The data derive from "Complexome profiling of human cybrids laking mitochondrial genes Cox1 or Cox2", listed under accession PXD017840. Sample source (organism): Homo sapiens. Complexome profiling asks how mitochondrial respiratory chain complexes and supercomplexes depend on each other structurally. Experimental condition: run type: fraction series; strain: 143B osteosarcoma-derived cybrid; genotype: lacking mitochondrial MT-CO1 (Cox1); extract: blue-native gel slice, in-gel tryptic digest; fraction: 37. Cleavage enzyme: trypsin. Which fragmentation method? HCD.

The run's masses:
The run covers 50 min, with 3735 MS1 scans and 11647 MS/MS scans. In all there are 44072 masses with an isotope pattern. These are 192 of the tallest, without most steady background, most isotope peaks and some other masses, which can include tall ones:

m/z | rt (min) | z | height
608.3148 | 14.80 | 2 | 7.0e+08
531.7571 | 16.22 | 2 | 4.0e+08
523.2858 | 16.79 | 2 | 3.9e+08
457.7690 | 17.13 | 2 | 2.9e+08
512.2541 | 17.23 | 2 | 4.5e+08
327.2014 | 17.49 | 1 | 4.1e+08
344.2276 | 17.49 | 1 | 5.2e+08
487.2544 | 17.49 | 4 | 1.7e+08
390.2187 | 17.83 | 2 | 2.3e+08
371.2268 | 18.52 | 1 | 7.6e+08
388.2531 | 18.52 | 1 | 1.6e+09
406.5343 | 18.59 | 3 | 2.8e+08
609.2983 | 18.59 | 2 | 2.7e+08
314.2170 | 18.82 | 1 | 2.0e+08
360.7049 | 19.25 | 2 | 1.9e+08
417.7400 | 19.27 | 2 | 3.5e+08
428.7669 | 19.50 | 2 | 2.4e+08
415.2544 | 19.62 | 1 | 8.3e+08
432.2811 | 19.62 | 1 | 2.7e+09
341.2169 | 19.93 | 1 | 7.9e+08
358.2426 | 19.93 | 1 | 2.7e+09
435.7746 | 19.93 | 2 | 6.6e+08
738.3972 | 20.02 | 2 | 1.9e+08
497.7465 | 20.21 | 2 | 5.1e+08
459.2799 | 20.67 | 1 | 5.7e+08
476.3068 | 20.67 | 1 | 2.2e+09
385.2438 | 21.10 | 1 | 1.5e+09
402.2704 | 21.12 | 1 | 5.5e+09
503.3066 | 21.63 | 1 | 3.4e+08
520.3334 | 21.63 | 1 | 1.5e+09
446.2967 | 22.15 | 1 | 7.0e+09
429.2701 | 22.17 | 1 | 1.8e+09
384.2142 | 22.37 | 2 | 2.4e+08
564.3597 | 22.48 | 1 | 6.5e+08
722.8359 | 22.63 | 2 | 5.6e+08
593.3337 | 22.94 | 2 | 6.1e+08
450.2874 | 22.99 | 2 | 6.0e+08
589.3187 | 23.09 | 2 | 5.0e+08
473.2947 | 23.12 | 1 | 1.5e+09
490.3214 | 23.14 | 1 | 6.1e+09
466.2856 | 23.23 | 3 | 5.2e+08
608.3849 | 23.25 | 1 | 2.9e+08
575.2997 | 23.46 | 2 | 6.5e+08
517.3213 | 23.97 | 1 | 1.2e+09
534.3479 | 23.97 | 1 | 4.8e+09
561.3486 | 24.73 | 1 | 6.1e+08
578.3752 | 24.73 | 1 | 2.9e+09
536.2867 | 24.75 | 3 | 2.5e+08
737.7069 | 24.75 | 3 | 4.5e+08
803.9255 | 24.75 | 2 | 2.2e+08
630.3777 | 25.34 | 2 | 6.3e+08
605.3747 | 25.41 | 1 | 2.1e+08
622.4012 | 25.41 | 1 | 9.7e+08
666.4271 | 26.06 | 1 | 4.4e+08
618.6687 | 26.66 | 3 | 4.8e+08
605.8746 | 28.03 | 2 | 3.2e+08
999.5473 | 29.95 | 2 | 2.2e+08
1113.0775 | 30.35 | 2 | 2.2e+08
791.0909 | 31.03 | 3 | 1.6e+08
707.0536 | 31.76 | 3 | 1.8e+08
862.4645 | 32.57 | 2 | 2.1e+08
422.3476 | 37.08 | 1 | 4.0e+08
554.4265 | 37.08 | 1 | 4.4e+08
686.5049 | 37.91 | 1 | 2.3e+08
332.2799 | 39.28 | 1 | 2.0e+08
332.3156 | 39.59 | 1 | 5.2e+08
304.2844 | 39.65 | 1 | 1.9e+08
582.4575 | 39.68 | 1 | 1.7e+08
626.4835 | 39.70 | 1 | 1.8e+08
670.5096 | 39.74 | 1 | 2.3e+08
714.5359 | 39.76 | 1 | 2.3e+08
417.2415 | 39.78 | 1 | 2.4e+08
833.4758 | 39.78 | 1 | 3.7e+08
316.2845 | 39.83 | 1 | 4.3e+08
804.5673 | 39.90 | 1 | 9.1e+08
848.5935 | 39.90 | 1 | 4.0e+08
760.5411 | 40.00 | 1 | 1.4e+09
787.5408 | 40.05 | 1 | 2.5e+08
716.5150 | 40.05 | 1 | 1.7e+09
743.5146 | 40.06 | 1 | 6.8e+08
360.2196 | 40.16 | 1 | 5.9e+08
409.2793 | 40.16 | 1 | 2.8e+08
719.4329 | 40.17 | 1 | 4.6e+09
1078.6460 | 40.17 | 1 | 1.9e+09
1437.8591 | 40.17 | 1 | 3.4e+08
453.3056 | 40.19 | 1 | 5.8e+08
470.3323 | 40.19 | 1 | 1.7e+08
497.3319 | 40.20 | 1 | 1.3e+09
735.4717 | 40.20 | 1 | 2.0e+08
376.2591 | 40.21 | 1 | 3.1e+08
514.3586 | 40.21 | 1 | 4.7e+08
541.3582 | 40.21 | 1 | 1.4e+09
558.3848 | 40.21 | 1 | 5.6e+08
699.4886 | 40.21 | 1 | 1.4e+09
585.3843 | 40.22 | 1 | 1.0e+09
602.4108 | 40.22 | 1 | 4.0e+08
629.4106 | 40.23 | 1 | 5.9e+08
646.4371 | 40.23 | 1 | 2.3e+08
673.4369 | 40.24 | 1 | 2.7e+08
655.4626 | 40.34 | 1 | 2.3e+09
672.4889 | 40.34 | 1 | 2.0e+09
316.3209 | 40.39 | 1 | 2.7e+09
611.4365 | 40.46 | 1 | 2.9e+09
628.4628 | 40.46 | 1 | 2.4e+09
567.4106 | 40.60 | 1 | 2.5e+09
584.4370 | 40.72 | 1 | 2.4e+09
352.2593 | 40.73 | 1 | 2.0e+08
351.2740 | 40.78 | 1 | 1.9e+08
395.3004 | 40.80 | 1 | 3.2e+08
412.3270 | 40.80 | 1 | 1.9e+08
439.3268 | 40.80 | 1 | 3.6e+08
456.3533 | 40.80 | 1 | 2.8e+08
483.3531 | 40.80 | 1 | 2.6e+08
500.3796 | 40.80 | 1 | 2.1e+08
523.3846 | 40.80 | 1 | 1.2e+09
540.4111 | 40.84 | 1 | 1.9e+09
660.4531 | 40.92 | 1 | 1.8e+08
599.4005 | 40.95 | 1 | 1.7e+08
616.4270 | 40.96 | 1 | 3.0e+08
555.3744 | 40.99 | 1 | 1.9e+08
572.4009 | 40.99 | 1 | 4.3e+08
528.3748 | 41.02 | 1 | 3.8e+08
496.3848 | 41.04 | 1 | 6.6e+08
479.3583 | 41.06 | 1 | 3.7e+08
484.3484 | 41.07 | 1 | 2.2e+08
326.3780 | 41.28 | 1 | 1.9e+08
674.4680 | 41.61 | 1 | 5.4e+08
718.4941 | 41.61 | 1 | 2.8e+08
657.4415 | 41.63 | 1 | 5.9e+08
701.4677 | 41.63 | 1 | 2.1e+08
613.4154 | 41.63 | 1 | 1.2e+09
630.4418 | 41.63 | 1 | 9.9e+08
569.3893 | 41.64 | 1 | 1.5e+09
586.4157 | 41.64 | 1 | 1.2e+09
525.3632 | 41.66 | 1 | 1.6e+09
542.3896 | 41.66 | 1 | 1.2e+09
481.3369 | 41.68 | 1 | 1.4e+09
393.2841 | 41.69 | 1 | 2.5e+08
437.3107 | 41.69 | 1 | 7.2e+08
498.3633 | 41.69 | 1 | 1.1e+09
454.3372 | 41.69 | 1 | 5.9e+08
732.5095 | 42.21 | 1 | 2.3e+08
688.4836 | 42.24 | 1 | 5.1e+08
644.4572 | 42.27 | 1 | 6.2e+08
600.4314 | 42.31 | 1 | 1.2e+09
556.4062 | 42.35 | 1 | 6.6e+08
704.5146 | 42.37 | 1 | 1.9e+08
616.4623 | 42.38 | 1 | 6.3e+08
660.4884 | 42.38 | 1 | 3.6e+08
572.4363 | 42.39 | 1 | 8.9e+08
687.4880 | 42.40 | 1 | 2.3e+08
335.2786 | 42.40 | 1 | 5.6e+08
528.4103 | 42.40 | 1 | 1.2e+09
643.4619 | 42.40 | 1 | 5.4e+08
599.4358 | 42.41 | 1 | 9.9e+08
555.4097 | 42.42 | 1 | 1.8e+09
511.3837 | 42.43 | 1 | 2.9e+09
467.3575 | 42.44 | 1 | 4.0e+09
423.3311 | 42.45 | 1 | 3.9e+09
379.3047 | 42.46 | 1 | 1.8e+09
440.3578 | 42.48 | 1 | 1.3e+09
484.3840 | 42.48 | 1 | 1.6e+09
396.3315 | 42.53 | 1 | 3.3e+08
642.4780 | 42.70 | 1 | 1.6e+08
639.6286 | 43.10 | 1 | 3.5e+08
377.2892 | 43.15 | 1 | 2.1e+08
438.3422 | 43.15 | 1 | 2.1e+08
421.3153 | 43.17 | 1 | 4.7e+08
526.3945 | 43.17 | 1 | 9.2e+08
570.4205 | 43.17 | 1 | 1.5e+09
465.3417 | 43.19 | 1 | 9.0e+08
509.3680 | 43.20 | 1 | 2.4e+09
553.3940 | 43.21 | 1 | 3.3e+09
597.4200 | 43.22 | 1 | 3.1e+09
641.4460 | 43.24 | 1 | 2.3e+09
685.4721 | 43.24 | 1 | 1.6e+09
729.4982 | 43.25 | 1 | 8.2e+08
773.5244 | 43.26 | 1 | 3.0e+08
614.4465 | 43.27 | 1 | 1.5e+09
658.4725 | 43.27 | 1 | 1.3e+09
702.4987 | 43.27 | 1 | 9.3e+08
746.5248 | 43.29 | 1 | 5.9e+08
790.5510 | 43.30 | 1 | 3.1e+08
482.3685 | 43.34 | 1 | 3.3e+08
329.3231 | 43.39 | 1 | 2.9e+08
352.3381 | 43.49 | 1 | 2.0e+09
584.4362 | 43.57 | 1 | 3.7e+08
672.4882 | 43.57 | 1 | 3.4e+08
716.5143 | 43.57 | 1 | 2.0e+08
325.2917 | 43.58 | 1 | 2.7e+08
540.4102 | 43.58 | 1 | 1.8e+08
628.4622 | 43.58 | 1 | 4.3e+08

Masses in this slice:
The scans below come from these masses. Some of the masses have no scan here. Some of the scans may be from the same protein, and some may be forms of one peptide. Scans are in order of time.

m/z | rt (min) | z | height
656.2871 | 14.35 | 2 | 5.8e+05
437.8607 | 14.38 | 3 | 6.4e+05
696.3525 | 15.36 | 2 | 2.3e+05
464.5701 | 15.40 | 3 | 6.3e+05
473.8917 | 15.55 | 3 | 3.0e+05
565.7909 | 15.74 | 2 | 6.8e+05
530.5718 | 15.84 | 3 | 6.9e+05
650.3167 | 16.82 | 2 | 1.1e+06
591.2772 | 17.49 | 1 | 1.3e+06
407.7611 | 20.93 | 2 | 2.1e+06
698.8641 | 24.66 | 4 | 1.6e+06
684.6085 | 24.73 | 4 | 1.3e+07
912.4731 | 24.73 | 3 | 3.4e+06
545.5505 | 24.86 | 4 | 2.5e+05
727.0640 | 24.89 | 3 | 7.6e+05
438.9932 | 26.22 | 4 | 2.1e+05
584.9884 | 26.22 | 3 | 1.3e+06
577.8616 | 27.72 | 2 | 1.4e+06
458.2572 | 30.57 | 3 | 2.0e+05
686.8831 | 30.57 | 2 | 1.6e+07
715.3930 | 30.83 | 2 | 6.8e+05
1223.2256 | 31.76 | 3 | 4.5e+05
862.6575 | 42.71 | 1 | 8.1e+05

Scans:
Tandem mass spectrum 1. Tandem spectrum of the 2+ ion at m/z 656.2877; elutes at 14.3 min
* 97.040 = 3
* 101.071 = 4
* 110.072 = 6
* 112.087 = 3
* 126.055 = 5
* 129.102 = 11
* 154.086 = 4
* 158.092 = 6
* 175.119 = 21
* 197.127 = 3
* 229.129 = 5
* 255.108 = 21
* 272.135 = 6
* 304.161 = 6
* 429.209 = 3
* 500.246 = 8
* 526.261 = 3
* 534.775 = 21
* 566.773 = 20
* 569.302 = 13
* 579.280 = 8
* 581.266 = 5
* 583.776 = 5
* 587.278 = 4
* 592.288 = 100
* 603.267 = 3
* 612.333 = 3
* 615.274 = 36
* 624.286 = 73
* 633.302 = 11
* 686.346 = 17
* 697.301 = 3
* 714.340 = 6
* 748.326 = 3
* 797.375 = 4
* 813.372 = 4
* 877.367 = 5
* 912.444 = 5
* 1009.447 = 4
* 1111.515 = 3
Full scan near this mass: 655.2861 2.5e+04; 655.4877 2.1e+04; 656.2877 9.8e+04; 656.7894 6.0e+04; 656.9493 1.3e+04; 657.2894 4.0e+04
Ions assigned:
m/z 175.119: y1
m/z 304.161: y2
m/z 697.301: y5
m/z 272.135: b2
m/z 500.246: b4
m/z 615.274: b5
m/z 714.340: b6
m/z 158.092: y1-NH3
m/z 633.302: y5-CH4SO
m/z 748.326: y6-CH4SO
m/z 877.367: y7-CH4SO
m/z 255.108: b2-NH3
m/z 797.375: b7-CH4SO
m/z 587.278: a5
m/z 686.346: a6
m/z 624.286: p-CH4SO++
m/z 112.087: R-NH3 immonium
Proposed peptides:
* DRVEDVM[Oxidation]M[Oxidation]ER, 99%
Source protein: Laminin subunit beta-1 (LAMB1, P07942)

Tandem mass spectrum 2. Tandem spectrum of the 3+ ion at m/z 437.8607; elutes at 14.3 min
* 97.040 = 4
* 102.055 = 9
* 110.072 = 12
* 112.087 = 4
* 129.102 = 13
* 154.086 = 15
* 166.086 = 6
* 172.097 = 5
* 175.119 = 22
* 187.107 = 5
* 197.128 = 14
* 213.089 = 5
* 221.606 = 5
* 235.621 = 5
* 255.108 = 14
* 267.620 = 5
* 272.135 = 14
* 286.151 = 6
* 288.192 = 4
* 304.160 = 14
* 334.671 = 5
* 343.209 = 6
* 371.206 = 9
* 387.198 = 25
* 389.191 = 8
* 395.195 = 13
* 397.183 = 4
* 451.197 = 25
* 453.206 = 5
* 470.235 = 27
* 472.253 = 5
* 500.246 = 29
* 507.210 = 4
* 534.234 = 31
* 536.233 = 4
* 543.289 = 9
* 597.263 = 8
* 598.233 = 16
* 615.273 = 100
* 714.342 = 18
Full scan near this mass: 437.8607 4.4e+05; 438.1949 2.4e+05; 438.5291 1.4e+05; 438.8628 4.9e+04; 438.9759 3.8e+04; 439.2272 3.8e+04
Same neutral mass as scan 1, in a different charge state and at about the same time. Shared peaks include that scan's b2, b4, b5, b6, y1 and y2.
Ions assigned:
m/z 175.119: y1
m/z 304.160: y2
m/z 451.197: y3
m/z 598.233: y4
m/z 272.135: b2
m/z 371.206: b3
m/z 500.246: b4
m/z 615.273: b5
m/z 714.342: b6
m/z 286.151: y2-H2O
m/z 387.198: y3-CH4SO
m/z 534.234: y4-CH4SO
m/z 255.108: b2-NH3
m/z 597.263: b5-H2O
m/z 343.209: a3
m/z 472.253: a4
m/z 102.055: E immonium
m/z 112.087: R-NH3 immonium
Proposed peptides:
* DRVEDVM[Oxidation]M[Oxidation]ER, 99%
Source protein: Laminin subunit beta-1 (LAMB1, P07942)

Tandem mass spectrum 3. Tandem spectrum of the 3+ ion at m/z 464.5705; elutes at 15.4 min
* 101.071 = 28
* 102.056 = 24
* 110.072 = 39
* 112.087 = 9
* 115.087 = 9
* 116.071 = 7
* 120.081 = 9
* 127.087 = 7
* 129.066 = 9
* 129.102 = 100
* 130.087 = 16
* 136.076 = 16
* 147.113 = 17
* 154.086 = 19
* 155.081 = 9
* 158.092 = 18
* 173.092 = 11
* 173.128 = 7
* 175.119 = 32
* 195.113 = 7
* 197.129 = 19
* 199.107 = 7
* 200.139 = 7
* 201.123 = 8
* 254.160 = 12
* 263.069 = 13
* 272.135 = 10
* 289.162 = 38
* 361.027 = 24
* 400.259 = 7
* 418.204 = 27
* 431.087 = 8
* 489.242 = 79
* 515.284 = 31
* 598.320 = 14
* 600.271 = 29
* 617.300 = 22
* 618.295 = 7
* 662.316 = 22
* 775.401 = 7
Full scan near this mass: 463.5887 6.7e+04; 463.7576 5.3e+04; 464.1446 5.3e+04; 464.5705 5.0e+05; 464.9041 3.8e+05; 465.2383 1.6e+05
Ions assigned:
m/z 175.119: y1
m/z 289.162: y3
m/z 418.204: y4
m/z 489.242: y5
m/z 617.300: y6
m/z 200.139: b2
m/z 400.259: b4
m/z 515.284: b5
m/z 662.316: b6
m/z 775.401: b7
m/z 158.092: y1-NH3
m/z 272.135: y3-NH3
m/z 600.271: y6-NH3
m/z 598.320: b6-CH4SO
m/z 155.081: internal AT-H2O
m/z 173.092: internal AT
m/z 173.128: internal TV-CO
m/z 201.123: internal TV
m/z 263.069: internal DM[Oxidation]
m/z 101.071: Q immonium
m/z 102.056: E immonium
m/z 112.087: R-NH3 immonium
Proposed peptides:
* KATVDM[Oxidation]LQAEGGR, 99%
Source protein: Microtubule-actin cross-linking factor 1, isoforms 1/2/3/4/5 (MACF1, Q9UPN3)

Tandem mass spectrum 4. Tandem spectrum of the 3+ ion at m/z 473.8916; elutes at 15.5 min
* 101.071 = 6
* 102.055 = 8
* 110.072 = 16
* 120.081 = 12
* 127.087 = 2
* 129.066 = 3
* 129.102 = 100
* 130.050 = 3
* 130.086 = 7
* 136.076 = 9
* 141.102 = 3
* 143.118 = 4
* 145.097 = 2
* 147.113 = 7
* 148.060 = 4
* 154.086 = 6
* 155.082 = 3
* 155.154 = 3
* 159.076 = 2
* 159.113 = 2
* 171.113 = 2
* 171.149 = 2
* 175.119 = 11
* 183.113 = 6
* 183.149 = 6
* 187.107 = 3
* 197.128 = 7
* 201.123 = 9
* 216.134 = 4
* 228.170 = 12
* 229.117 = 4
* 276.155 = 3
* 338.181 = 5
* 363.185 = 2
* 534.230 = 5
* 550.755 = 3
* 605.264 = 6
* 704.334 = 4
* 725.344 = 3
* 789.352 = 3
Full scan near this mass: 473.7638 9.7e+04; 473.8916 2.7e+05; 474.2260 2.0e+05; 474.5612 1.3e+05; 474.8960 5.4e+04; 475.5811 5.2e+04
Ions assigned: -
Proposed peptides: unknown

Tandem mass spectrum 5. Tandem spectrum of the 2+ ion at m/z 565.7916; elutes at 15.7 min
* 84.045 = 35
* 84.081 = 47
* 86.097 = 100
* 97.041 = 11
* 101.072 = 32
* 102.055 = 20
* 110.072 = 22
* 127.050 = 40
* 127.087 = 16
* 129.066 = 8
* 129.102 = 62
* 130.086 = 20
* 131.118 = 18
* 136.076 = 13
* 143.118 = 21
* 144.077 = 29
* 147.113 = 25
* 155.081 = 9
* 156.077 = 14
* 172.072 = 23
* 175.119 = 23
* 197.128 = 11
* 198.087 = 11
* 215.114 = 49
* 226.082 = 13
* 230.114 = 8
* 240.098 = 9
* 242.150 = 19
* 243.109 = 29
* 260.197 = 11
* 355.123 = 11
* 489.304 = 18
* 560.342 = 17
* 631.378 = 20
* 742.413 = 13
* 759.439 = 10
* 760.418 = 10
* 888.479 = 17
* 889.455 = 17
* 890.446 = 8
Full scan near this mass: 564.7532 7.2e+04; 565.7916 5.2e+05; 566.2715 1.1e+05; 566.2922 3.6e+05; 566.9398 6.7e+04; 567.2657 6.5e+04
Ions assigned:
m/z 147.113: y1
m/z 260.197: y2
m/z 489.304: y4
m/z 560.342: y5
m/z 631.378: y6
m/z 759.439: y7
m/z 888.479: y8
m/z 172.072: b1
m/z 243.109: b2
m/z 129.102: y1-H2O
m/z 130.086: y1-NH3
m/z 742.413: y7-NH3
m/z 226.082: b2-NH3
m/z 355.123: b3-NH3
m/z 144.077: a1
m/z 215.114: a2
m/z 230.114: internal TQ
m/z 242.150: internal QL
m/z 84.045: E-H2O immonium
m/z 84.081: K-NH3 immonium
m/z 86.097: L/I immonium
m/z 101.072: Q immonium
m/z 102.055: E immonium
Proposed peptides:
* [Carbamidomethyl]-NAEQAATQLK, 80%
Source protein: Kinectin (KTN1, Q86UP2), if the peptide is right

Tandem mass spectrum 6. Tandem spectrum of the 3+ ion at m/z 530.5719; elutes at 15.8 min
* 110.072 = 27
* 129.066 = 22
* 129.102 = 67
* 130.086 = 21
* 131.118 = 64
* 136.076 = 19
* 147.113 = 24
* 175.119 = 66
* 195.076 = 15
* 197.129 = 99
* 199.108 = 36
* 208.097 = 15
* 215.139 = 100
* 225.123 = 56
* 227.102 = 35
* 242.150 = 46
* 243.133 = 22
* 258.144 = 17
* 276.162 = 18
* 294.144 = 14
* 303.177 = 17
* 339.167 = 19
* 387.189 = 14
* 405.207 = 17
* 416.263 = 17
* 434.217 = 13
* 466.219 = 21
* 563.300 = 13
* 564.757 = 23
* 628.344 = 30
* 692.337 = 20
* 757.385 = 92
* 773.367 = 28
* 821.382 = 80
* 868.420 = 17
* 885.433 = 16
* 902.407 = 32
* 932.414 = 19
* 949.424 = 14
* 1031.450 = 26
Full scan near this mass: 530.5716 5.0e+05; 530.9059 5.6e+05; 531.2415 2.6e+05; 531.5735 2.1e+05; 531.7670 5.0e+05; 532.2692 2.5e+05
Ions assigned:
m/z 147.113: y1
m/z 821.382: y7
m/z 243.133: b2
m/z 129.102: y1-H2O
m/z 130.086: y1-NH3
m/z 258.144: y2-H2O
m/z 387.189: y3-H2O
m/z 932.414: y8-H2O
m/z 225.123: b2-H2O
m/z 339.167: b3-H2O
m/z 215.139: a2
Proposed peptides:
* ELNPE[Carbamidomethyl]EGEMVEEK, 25%
* ELNPEE[Carbamidomethyl]GEMVEEK, 15%
Same sequence; the site is what is uncertain.
Source protein: Microtubule-actin cross-linking factor 1, isoforms 1/2/3/4/5 (MACF1, Q9UPN3), if the peptide is right

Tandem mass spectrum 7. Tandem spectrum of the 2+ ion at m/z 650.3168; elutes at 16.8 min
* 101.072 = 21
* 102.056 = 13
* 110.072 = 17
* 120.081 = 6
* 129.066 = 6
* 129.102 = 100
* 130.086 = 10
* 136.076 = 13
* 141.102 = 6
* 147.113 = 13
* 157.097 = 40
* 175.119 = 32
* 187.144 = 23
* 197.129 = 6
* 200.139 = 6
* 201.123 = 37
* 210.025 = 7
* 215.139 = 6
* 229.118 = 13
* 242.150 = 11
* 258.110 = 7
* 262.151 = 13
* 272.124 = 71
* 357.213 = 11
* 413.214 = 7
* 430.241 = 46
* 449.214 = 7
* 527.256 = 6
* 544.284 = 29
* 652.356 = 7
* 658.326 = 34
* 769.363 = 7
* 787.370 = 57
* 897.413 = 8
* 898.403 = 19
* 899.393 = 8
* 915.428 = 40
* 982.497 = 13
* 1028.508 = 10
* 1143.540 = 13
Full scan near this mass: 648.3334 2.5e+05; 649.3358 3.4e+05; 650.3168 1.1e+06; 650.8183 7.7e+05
Ions assigned:
m/z 175.119: y1
m/z 262.151: y2
m/z 430.241: y4
m/z 544.284: y5
m/z 658.326: y6
m/z 787.370: y7
m/z 915.428: y8
m/z 1028.508: y9
m/z 1143.540: y10
m/z 157.097: b2
m/z 272.124: b3
m/z 413.214: y4-NH3
m/z 527.256: y5-NH3
m/z 769.363: y7-H2O
m/z 897.413: y8-H2O
m/z 898.403: y8-NH3
m/z 449.214: y8-H2O++
m/z 129.102: a2
m/z 201.123: internal DL-CO
m/z 229.118: internal DL
m/z 242.150: internal LQ
m/z 258.110: internal QE
m/z 101.072: Q immonium
m/z 102.056: E immonium
Proposed peptides:
* GVDLQENNPASR, 99%
Source protein: Ras-related protein Rab-5C (RAB5C, P51148)

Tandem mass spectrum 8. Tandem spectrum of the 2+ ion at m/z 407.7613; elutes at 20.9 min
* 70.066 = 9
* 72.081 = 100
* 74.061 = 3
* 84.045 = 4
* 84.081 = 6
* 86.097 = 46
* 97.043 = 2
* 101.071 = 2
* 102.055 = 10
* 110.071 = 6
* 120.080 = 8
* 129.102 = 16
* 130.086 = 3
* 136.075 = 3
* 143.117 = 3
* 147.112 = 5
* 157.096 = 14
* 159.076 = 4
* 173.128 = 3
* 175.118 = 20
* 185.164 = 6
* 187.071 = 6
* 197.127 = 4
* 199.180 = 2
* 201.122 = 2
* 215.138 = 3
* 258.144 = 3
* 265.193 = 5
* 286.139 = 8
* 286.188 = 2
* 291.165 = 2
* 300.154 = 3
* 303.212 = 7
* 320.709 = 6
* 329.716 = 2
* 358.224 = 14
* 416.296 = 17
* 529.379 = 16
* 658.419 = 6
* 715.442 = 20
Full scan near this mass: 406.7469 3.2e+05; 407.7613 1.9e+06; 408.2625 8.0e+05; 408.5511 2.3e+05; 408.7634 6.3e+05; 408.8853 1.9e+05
Ions assigned:
m/z 175.118: y1
m/z 303.212: y2
m/z 416.296: y3
m/z 529.379: y4
m/z 265.193: y4++
m/z 658.419: y5
m/z 329.716: y5++
m/z 715.442: y6
m/z 358.224: y6++
m/z 157.096: b2
m/z 286.139: b3
m/z 286.188: y2-NH3
m/z 129.102: a2
m/z 258.144: a3
m/z 159.076: internal GE-CO
m/z 187.071: internal GE
m/z 300.154: internal GEI
m/z 72.081: V immonium
m/z 84.045: E-H2O immonium
m/z 84.081: K-NH3 immonium
m/z 86.097: L/I immonium
m/z 102.055: E immonium
Proposed peptides:
* VGEIIKR, 99%
Source protein: Nucleoside diphosphate kinase B (NME2, P22392) (or a close relative)

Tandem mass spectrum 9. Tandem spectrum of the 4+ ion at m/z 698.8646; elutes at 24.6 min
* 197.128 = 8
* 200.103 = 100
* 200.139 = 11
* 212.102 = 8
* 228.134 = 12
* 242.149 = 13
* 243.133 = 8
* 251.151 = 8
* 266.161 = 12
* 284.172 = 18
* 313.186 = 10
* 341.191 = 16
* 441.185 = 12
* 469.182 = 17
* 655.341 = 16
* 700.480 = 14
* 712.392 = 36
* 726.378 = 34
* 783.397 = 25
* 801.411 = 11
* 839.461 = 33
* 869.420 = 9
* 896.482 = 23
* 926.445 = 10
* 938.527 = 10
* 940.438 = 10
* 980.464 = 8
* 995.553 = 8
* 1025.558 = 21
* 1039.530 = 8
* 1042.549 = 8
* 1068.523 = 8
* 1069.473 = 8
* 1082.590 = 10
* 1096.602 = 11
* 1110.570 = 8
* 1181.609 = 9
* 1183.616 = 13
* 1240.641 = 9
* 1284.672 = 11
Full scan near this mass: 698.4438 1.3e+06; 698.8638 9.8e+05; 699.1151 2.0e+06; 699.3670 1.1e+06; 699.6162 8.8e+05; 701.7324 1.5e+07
Ions assigned: -
Proposed peptides: no confident match

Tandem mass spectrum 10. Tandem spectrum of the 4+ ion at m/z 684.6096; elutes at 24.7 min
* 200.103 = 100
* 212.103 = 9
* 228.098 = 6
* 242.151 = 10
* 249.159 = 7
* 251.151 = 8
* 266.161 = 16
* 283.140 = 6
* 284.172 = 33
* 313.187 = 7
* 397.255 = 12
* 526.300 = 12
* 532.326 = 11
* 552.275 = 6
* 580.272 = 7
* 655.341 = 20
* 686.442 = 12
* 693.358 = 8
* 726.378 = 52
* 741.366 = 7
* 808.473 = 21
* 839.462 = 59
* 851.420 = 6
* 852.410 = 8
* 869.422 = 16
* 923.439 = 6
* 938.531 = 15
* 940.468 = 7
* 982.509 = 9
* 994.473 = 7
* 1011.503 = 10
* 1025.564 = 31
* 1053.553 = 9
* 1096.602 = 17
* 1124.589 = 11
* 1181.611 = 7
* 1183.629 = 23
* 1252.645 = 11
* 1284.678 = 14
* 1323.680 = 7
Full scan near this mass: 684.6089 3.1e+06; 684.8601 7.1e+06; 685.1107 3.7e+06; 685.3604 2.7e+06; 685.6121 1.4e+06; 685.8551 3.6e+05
Ions assigned:
m/z 284.172: y2
m/z 397.255: y3
m/z 526.300: y4
m/z 655.341: y5
m/z 726.378: y6
m/z 839.462: y7
m/z 938.531: y8
m/z 1025.564: y9
m/z 1096.602: y10
m/z 1183.629: y11
m/z 1284.678: y12
m/z 200.103: b2
m/z 313.187: b3
m/z 940.468: b8
m/z 1181.611: b10
m/z 1252.645: b11
m/z 1323.680: b12
m/z 266.161: y2-H2O
m/z 552.275: b5-NH3
m/z 923.439: b8-NH3
m/z 242.151: internal QI
m/z 251.151: internal LH
Proposed peptides:
* AQIQQFHSQIAAQTSASVLAEELHK, 99%
Source protein: Kinectin (KTN1, Q86UP2)

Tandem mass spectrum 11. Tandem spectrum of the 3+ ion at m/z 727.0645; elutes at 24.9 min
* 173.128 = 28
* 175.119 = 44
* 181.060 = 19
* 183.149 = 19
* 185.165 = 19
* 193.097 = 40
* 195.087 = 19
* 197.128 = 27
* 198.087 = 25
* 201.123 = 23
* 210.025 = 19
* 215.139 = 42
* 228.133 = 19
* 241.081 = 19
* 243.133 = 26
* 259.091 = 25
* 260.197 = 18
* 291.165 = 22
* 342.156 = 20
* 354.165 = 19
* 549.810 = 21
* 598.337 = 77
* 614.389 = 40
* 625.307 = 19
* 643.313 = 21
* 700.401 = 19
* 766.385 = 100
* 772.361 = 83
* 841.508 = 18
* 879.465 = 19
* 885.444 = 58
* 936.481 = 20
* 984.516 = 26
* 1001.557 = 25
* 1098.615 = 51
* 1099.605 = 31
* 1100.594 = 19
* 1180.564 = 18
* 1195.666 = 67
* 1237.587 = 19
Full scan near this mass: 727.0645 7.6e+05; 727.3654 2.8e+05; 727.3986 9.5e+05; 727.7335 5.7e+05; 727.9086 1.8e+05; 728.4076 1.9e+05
Ions assigned:
m/z 260.197: y2
m/z 700.401: y6
m/z 1001.557: y9
m/z 1098.615: y10
m/z 549.810: y10++
m/z 1195.666: y11
m/z 598.337: y11++
m/z 195.087: b2
m/z 342.156: b3
m/z 643.313: b6
m/z 772.361: b7
m/z 885.444: b8
m/z 984.516: b9
m/z 625.307: b6-H2O
m/z 173.128: internal SL-CO
m/z 197.128: internal VP
m/z 201.123: internal SL
m/z 215.139: internal TL
m/z 243.133: internal LE
Proposed peptides:
* GHFTSLELVPPSTLTTTHLK, 99%
Source protein: Microtubule-actin cross-linking factor 1, isoforms 1/2/3/4/5 (MACF1, Q9UPN3)

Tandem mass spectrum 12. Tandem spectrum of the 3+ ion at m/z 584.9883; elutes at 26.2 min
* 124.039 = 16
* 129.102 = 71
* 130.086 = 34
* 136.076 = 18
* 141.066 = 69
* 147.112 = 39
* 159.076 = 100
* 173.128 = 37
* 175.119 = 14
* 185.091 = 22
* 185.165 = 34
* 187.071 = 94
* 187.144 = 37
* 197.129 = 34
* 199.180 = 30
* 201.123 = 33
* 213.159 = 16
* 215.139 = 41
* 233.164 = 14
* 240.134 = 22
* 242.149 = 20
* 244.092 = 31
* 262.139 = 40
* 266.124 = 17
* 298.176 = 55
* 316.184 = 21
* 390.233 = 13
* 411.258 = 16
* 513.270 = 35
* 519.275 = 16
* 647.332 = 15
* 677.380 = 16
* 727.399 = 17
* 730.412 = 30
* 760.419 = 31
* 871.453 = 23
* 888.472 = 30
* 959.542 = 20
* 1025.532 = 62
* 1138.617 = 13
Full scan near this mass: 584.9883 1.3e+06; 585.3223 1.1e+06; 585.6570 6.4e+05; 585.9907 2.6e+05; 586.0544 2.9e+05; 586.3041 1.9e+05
Ions assigned:
m/z 147.112: y1
m/z 262.139: y2
m/z 390.233: y3
m/z 519.275: y4
m/z 647.332: y5
m/z 760.419: y6
m/z 888.472: y7
m/z 1025.532: y8
m/z 513.270: y8++
m/z 1138.617: y9
m/z 727.399: y12++
m/z 187.071: b2
m/z 129.102: y1-H2O
m/z 130.086: y1-NH3
m/z 871.453: y7-NH3
m/z 159.076: a2
m/z 187.144: internal LT-CO
m/z 197.129: internal LT-H2O
m/z 215.139: internal LT
m/z 242.149: internal QL
m/z 266.124: internal HQ
m/z 298.176: internal LTT-H2O
m/z 316.184: internal LTT
Proposed peptides:
* GELTTLIHQLQEKDK, 99%
Source protein: Kinectin (KTN1, Q86UP2)

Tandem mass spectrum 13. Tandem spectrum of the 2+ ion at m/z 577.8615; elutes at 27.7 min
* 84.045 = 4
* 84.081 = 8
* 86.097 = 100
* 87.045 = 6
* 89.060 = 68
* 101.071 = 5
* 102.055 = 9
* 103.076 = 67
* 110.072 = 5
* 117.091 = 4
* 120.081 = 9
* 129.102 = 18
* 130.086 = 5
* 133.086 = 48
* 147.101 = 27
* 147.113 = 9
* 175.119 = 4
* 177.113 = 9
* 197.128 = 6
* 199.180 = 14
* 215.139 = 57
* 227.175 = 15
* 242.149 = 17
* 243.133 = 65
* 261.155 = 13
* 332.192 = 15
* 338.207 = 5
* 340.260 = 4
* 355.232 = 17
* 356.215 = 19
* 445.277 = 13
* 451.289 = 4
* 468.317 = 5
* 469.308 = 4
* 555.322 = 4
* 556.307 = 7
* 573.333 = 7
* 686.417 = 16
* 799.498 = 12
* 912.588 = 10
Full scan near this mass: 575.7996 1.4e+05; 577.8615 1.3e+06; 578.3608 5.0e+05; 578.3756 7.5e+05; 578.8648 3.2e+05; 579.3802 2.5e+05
Ions assigned:
m/z 147.113: y1
m/z 261.155: y2
m/z 332.192: y3
m/z 445.277: y4
m/z 573.333: y5
m/z 686.417: y6
m/z 799.498: y7
m/z 912.588: y8
m/z 243.133: b2
m/z 356.215: b3
m/z 469.308: b4
m/z 129.102: y1-H2O
m/z 130.086: y1-NH3
m/z 556.307: y5-NH3
m/z 338.207: b3-H2O
m/z 451.289: b4-H2O
m/z 215.139: a2
m/z 199.180: internal LL-CO
m/z 227.175: internal LL
m/z 242.149: internal LQ
m/z 340.260: internal LLL
m/z 355.232: internal LLQ
m/z 468.317: internal LLLQ
m/z 84.045: E-H2O immonium
m/z 84.081: K-NH3 immonium
m/z 86.097: L/I immonium
m/z 101.071: Q immonium
m/z 102.055: E immonium
Proposed peptides:
* LELLLQIANK, 99%
Source protein: Microtubule-actin cross-linking factor 1, isoforms 1/2/3/4/5 (MACF1, Q9UPN3)

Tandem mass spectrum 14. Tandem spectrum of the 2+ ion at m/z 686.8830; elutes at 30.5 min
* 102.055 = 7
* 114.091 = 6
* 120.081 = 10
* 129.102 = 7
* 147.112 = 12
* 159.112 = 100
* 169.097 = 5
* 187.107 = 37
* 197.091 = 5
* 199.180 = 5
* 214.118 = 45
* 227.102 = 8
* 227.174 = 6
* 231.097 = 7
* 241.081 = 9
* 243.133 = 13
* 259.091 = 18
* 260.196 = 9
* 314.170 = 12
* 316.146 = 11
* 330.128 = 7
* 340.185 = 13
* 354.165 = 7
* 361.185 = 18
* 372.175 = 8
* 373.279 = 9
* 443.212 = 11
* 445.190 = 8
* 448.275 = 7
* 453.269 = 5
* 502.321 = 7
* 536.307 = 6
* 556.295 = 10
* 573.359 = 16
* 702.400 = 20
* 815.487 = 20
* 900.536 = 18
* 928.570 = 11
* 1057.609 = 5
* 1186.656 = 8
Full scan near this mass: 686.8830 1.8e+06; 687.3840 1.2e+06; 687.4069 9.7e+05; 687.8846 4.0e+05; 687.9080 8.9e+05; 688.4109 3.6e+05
Ions assigned:
m/z 147.112: y1
m/z 260.196: y2
m/z 373.279: y3
m/z 502.321: y4
m/z 573.359: y5
m/z 702.400: y6
m/z 815.487: y7
m/z 928.570: y8
m/z 1057.609: y9
m/z 1186.656: y10
m/z 187.107: b2
m/z 316.146: b3
m/z 445.190: b4
m/z 129.102: y1-H2O
m/z 169.097: b2-H2O
m/z 159.112: a2
m/z 199.180: internal LL-CO
m/z 227.174: internal LL
m/z 231.097: internal EE-CO
m/z 241.081: internal EE-H2O
m/z 243.133: internal EL
m/z 259.091: internal EE
m/z 314.170: internal LEA
m/z 330.128: internal EAE
m/z 354.165: internal EEL-H2O
m/z 372.175: internal EEL
m/z 443.212: internal LEAE
m/z 102.055: E immonium
Proposed peptides:
* SVEELLEAELLK, 99%
Source protein: Kinectin (KTN1, Q86UP2)

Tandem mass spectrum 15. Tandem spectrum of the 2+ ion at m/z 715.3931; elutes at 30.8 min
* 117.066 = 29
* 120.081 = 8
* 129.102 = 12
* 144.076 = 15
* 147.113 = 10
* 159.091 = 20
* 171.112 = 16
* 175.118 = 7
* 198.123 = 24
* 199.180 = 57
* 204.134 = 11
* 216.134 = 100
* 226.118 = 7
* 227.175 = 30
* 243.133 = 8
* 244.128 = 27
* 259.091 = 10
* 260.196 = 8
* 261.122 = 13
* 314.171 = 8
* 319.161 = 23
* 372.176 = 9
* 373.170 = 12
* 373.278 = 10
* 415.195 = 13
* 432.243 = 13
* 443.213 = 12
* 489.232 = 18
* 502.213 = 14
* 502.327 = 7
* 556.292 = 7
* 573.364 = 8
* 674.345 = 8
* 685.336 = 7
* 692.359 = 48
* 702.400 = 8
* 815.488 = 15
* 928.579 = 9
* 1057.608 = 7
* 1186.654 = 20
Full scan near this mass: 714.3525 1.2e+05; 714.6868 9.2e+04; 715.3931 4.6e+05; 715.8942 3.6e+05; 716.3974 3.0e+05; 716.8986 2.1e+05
Compared with scan 14, the neutral mass is about 57.02 Da heavier. Shared peaks include that scan's y3, y4, y5, y6, y7, y8, y9 and y10. Shifted by that mass: that scan's b2 to 244.128, b3 to 373.170, b4 to 502.213.
Ions assigned:
m/z 147.113: y1
m/z 260.196: y2
m/z 373.278: y3
m/z 502.327: y4
m/z 573.364: y5
m/z 702.400: y6
m/z 815.488: y7
m/z 928.579: y8
m/z 1057.608: y9
m/z 1186.654: y10
m/z 244.128: b2
m/z 373.170: b3
m/z 502.213: b4
m/z 129.102: y1-H2O
m/z 226.118: b2-H2O
m/z 117.066: a1
m/z 216.134: a2
m/z 199.180: internal LL-CO
m/z 227.175: internal LL
m/z 243.133: internal EL
m/z 259.091: internal EE
m/z 314.171: internal LEA
m/z 372.176: internal EEL
m/z 443.213: internal LEAE
Proposed peptides:
* [Carbamidomethyl]-SVEELLEAELLK, 70%
Source protein: Kinectin (KTN1, Q86UP2), if the peptide is right

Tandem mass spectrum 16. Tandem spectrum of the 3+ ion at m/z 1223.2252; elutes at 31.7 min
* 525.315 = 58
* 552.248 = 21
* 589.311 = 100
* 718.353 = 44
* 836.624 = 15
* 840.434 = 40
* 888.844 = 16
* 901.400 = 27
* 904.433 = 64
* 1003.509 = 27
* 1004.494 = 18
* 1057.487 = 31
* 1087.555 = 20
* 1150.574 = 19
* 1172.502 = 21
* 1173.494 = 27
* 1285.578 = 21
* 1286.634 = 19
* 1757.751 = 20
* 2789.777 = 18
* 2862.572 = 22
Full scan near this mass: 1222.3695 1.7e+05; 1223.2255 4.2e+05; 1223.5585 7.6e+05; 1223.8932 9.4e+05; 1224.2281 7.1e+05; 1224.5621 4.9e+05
Ions assigned:
m/z 589.311: y5
m/z 718.353: y6
m/z 904.433: y7
m/z 1003.509: y8
m/z 1150.574: y9
m/z 552.248: b6
m/z 901.400: b8
m/z 1057.487: b10
m/z 1172.502: b11
m/z 1285.578: b12
m/z 1757.751: b16
m/z 525.315: y5-CH4SO
m/z 840.434: y7-CH4SO
Proposed peptides:
* HAQGGTWYGVDINNEDIADNFEAFVWEPAM[Oxidation]VR, 90%
Source protein: T-complex protein 1 subunit eta (CCT7, Q99832)

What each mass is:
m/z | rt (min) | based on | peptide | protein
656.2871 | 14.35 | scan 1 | DRVEDVM[Oxidation]M[Oxidation]ER | LAMB1
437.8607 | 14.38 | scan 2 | DRVEDVM[Oxidation]M[Oxidation]ER | LAMB1
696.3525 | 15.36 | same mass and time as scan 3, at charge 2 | KATVDM[Oxidation]LQAEGGR | MACF1
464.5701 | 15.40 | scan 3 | KATVDM[Oxidation]LQAEGGR | MACF1
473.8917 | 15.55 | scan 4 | unlabelled | -
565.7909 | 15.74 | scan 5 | [Carbamidomethyl]-NAEQAATQLK (uncertain) | KTN1, if the peptide is right
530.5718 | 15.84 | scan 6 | ELNPE[Carbamidomethyl]EGEMVEEK (only a guess) | MACF1, if the peptide is right
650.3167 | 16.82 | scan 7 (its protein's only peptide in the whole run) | GVDLQENNPASR | RAB5C (rests on one peptide)
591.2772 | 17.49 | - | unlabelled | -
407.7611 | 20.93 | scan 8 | VGEIIKR | NME2 (or a close relative)
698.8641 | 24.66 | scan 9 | unlabelled | -
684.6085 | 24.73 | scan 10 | AQIQQFHSQIAAQTSASVLAEELHK | KTN1
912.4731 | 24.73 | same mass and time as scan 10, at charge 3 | AQIQQFHSQIAAQTSASVLAEELHK | KTN1
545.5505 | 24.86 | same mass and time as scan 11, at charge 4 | GHFTSLELVPPSTLTTTHLK | MACF1
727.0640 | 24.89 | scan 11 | GHFTSLELVPPSTLTTTHLK | MACF1
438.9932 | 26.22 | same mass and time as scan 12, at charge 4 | GELTTLIHQLQEKDK | KTN1
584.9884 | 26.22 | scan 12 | GELTTLIHQLQEKDK | KTN1
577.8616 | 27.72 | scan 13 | LELLLQIANK | MACF1
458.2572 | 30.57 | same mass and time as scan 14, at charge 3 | SVEELLEAELLK | KTN1
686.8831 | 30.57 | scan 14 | SVEELLEAELLK | KTN1
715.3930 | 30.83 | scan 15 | [Carbamidomethyl]-SVEELLEAELLK (uncertain) | KTN1, if the peptide is right
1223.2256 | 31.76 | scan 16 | HAQGGTWYGVDINNEDIADNFEAFVWEPAM[Oxidation]VR | CCT7
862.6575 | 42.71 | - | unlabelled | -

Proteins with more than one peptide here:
- Scans 3, 11 and 13: 3 peptides of Microtubule-actin cross-linking factor 1, isoforms 1/2/3/4/5 (MACF1, Q9UPN3). These scans cover residues 426-435, 530-549 and 5398-5410 of its 7388 residues. Scan 6 may belong here too.
- Scans 10, 12 and 14: 3 peptides of Kinectin (KTN1, Q86UP2). These scans cover residues 325-339, 583-607 and 812-823 of its 1357 residues. Scans 5 and 15 may belong here too.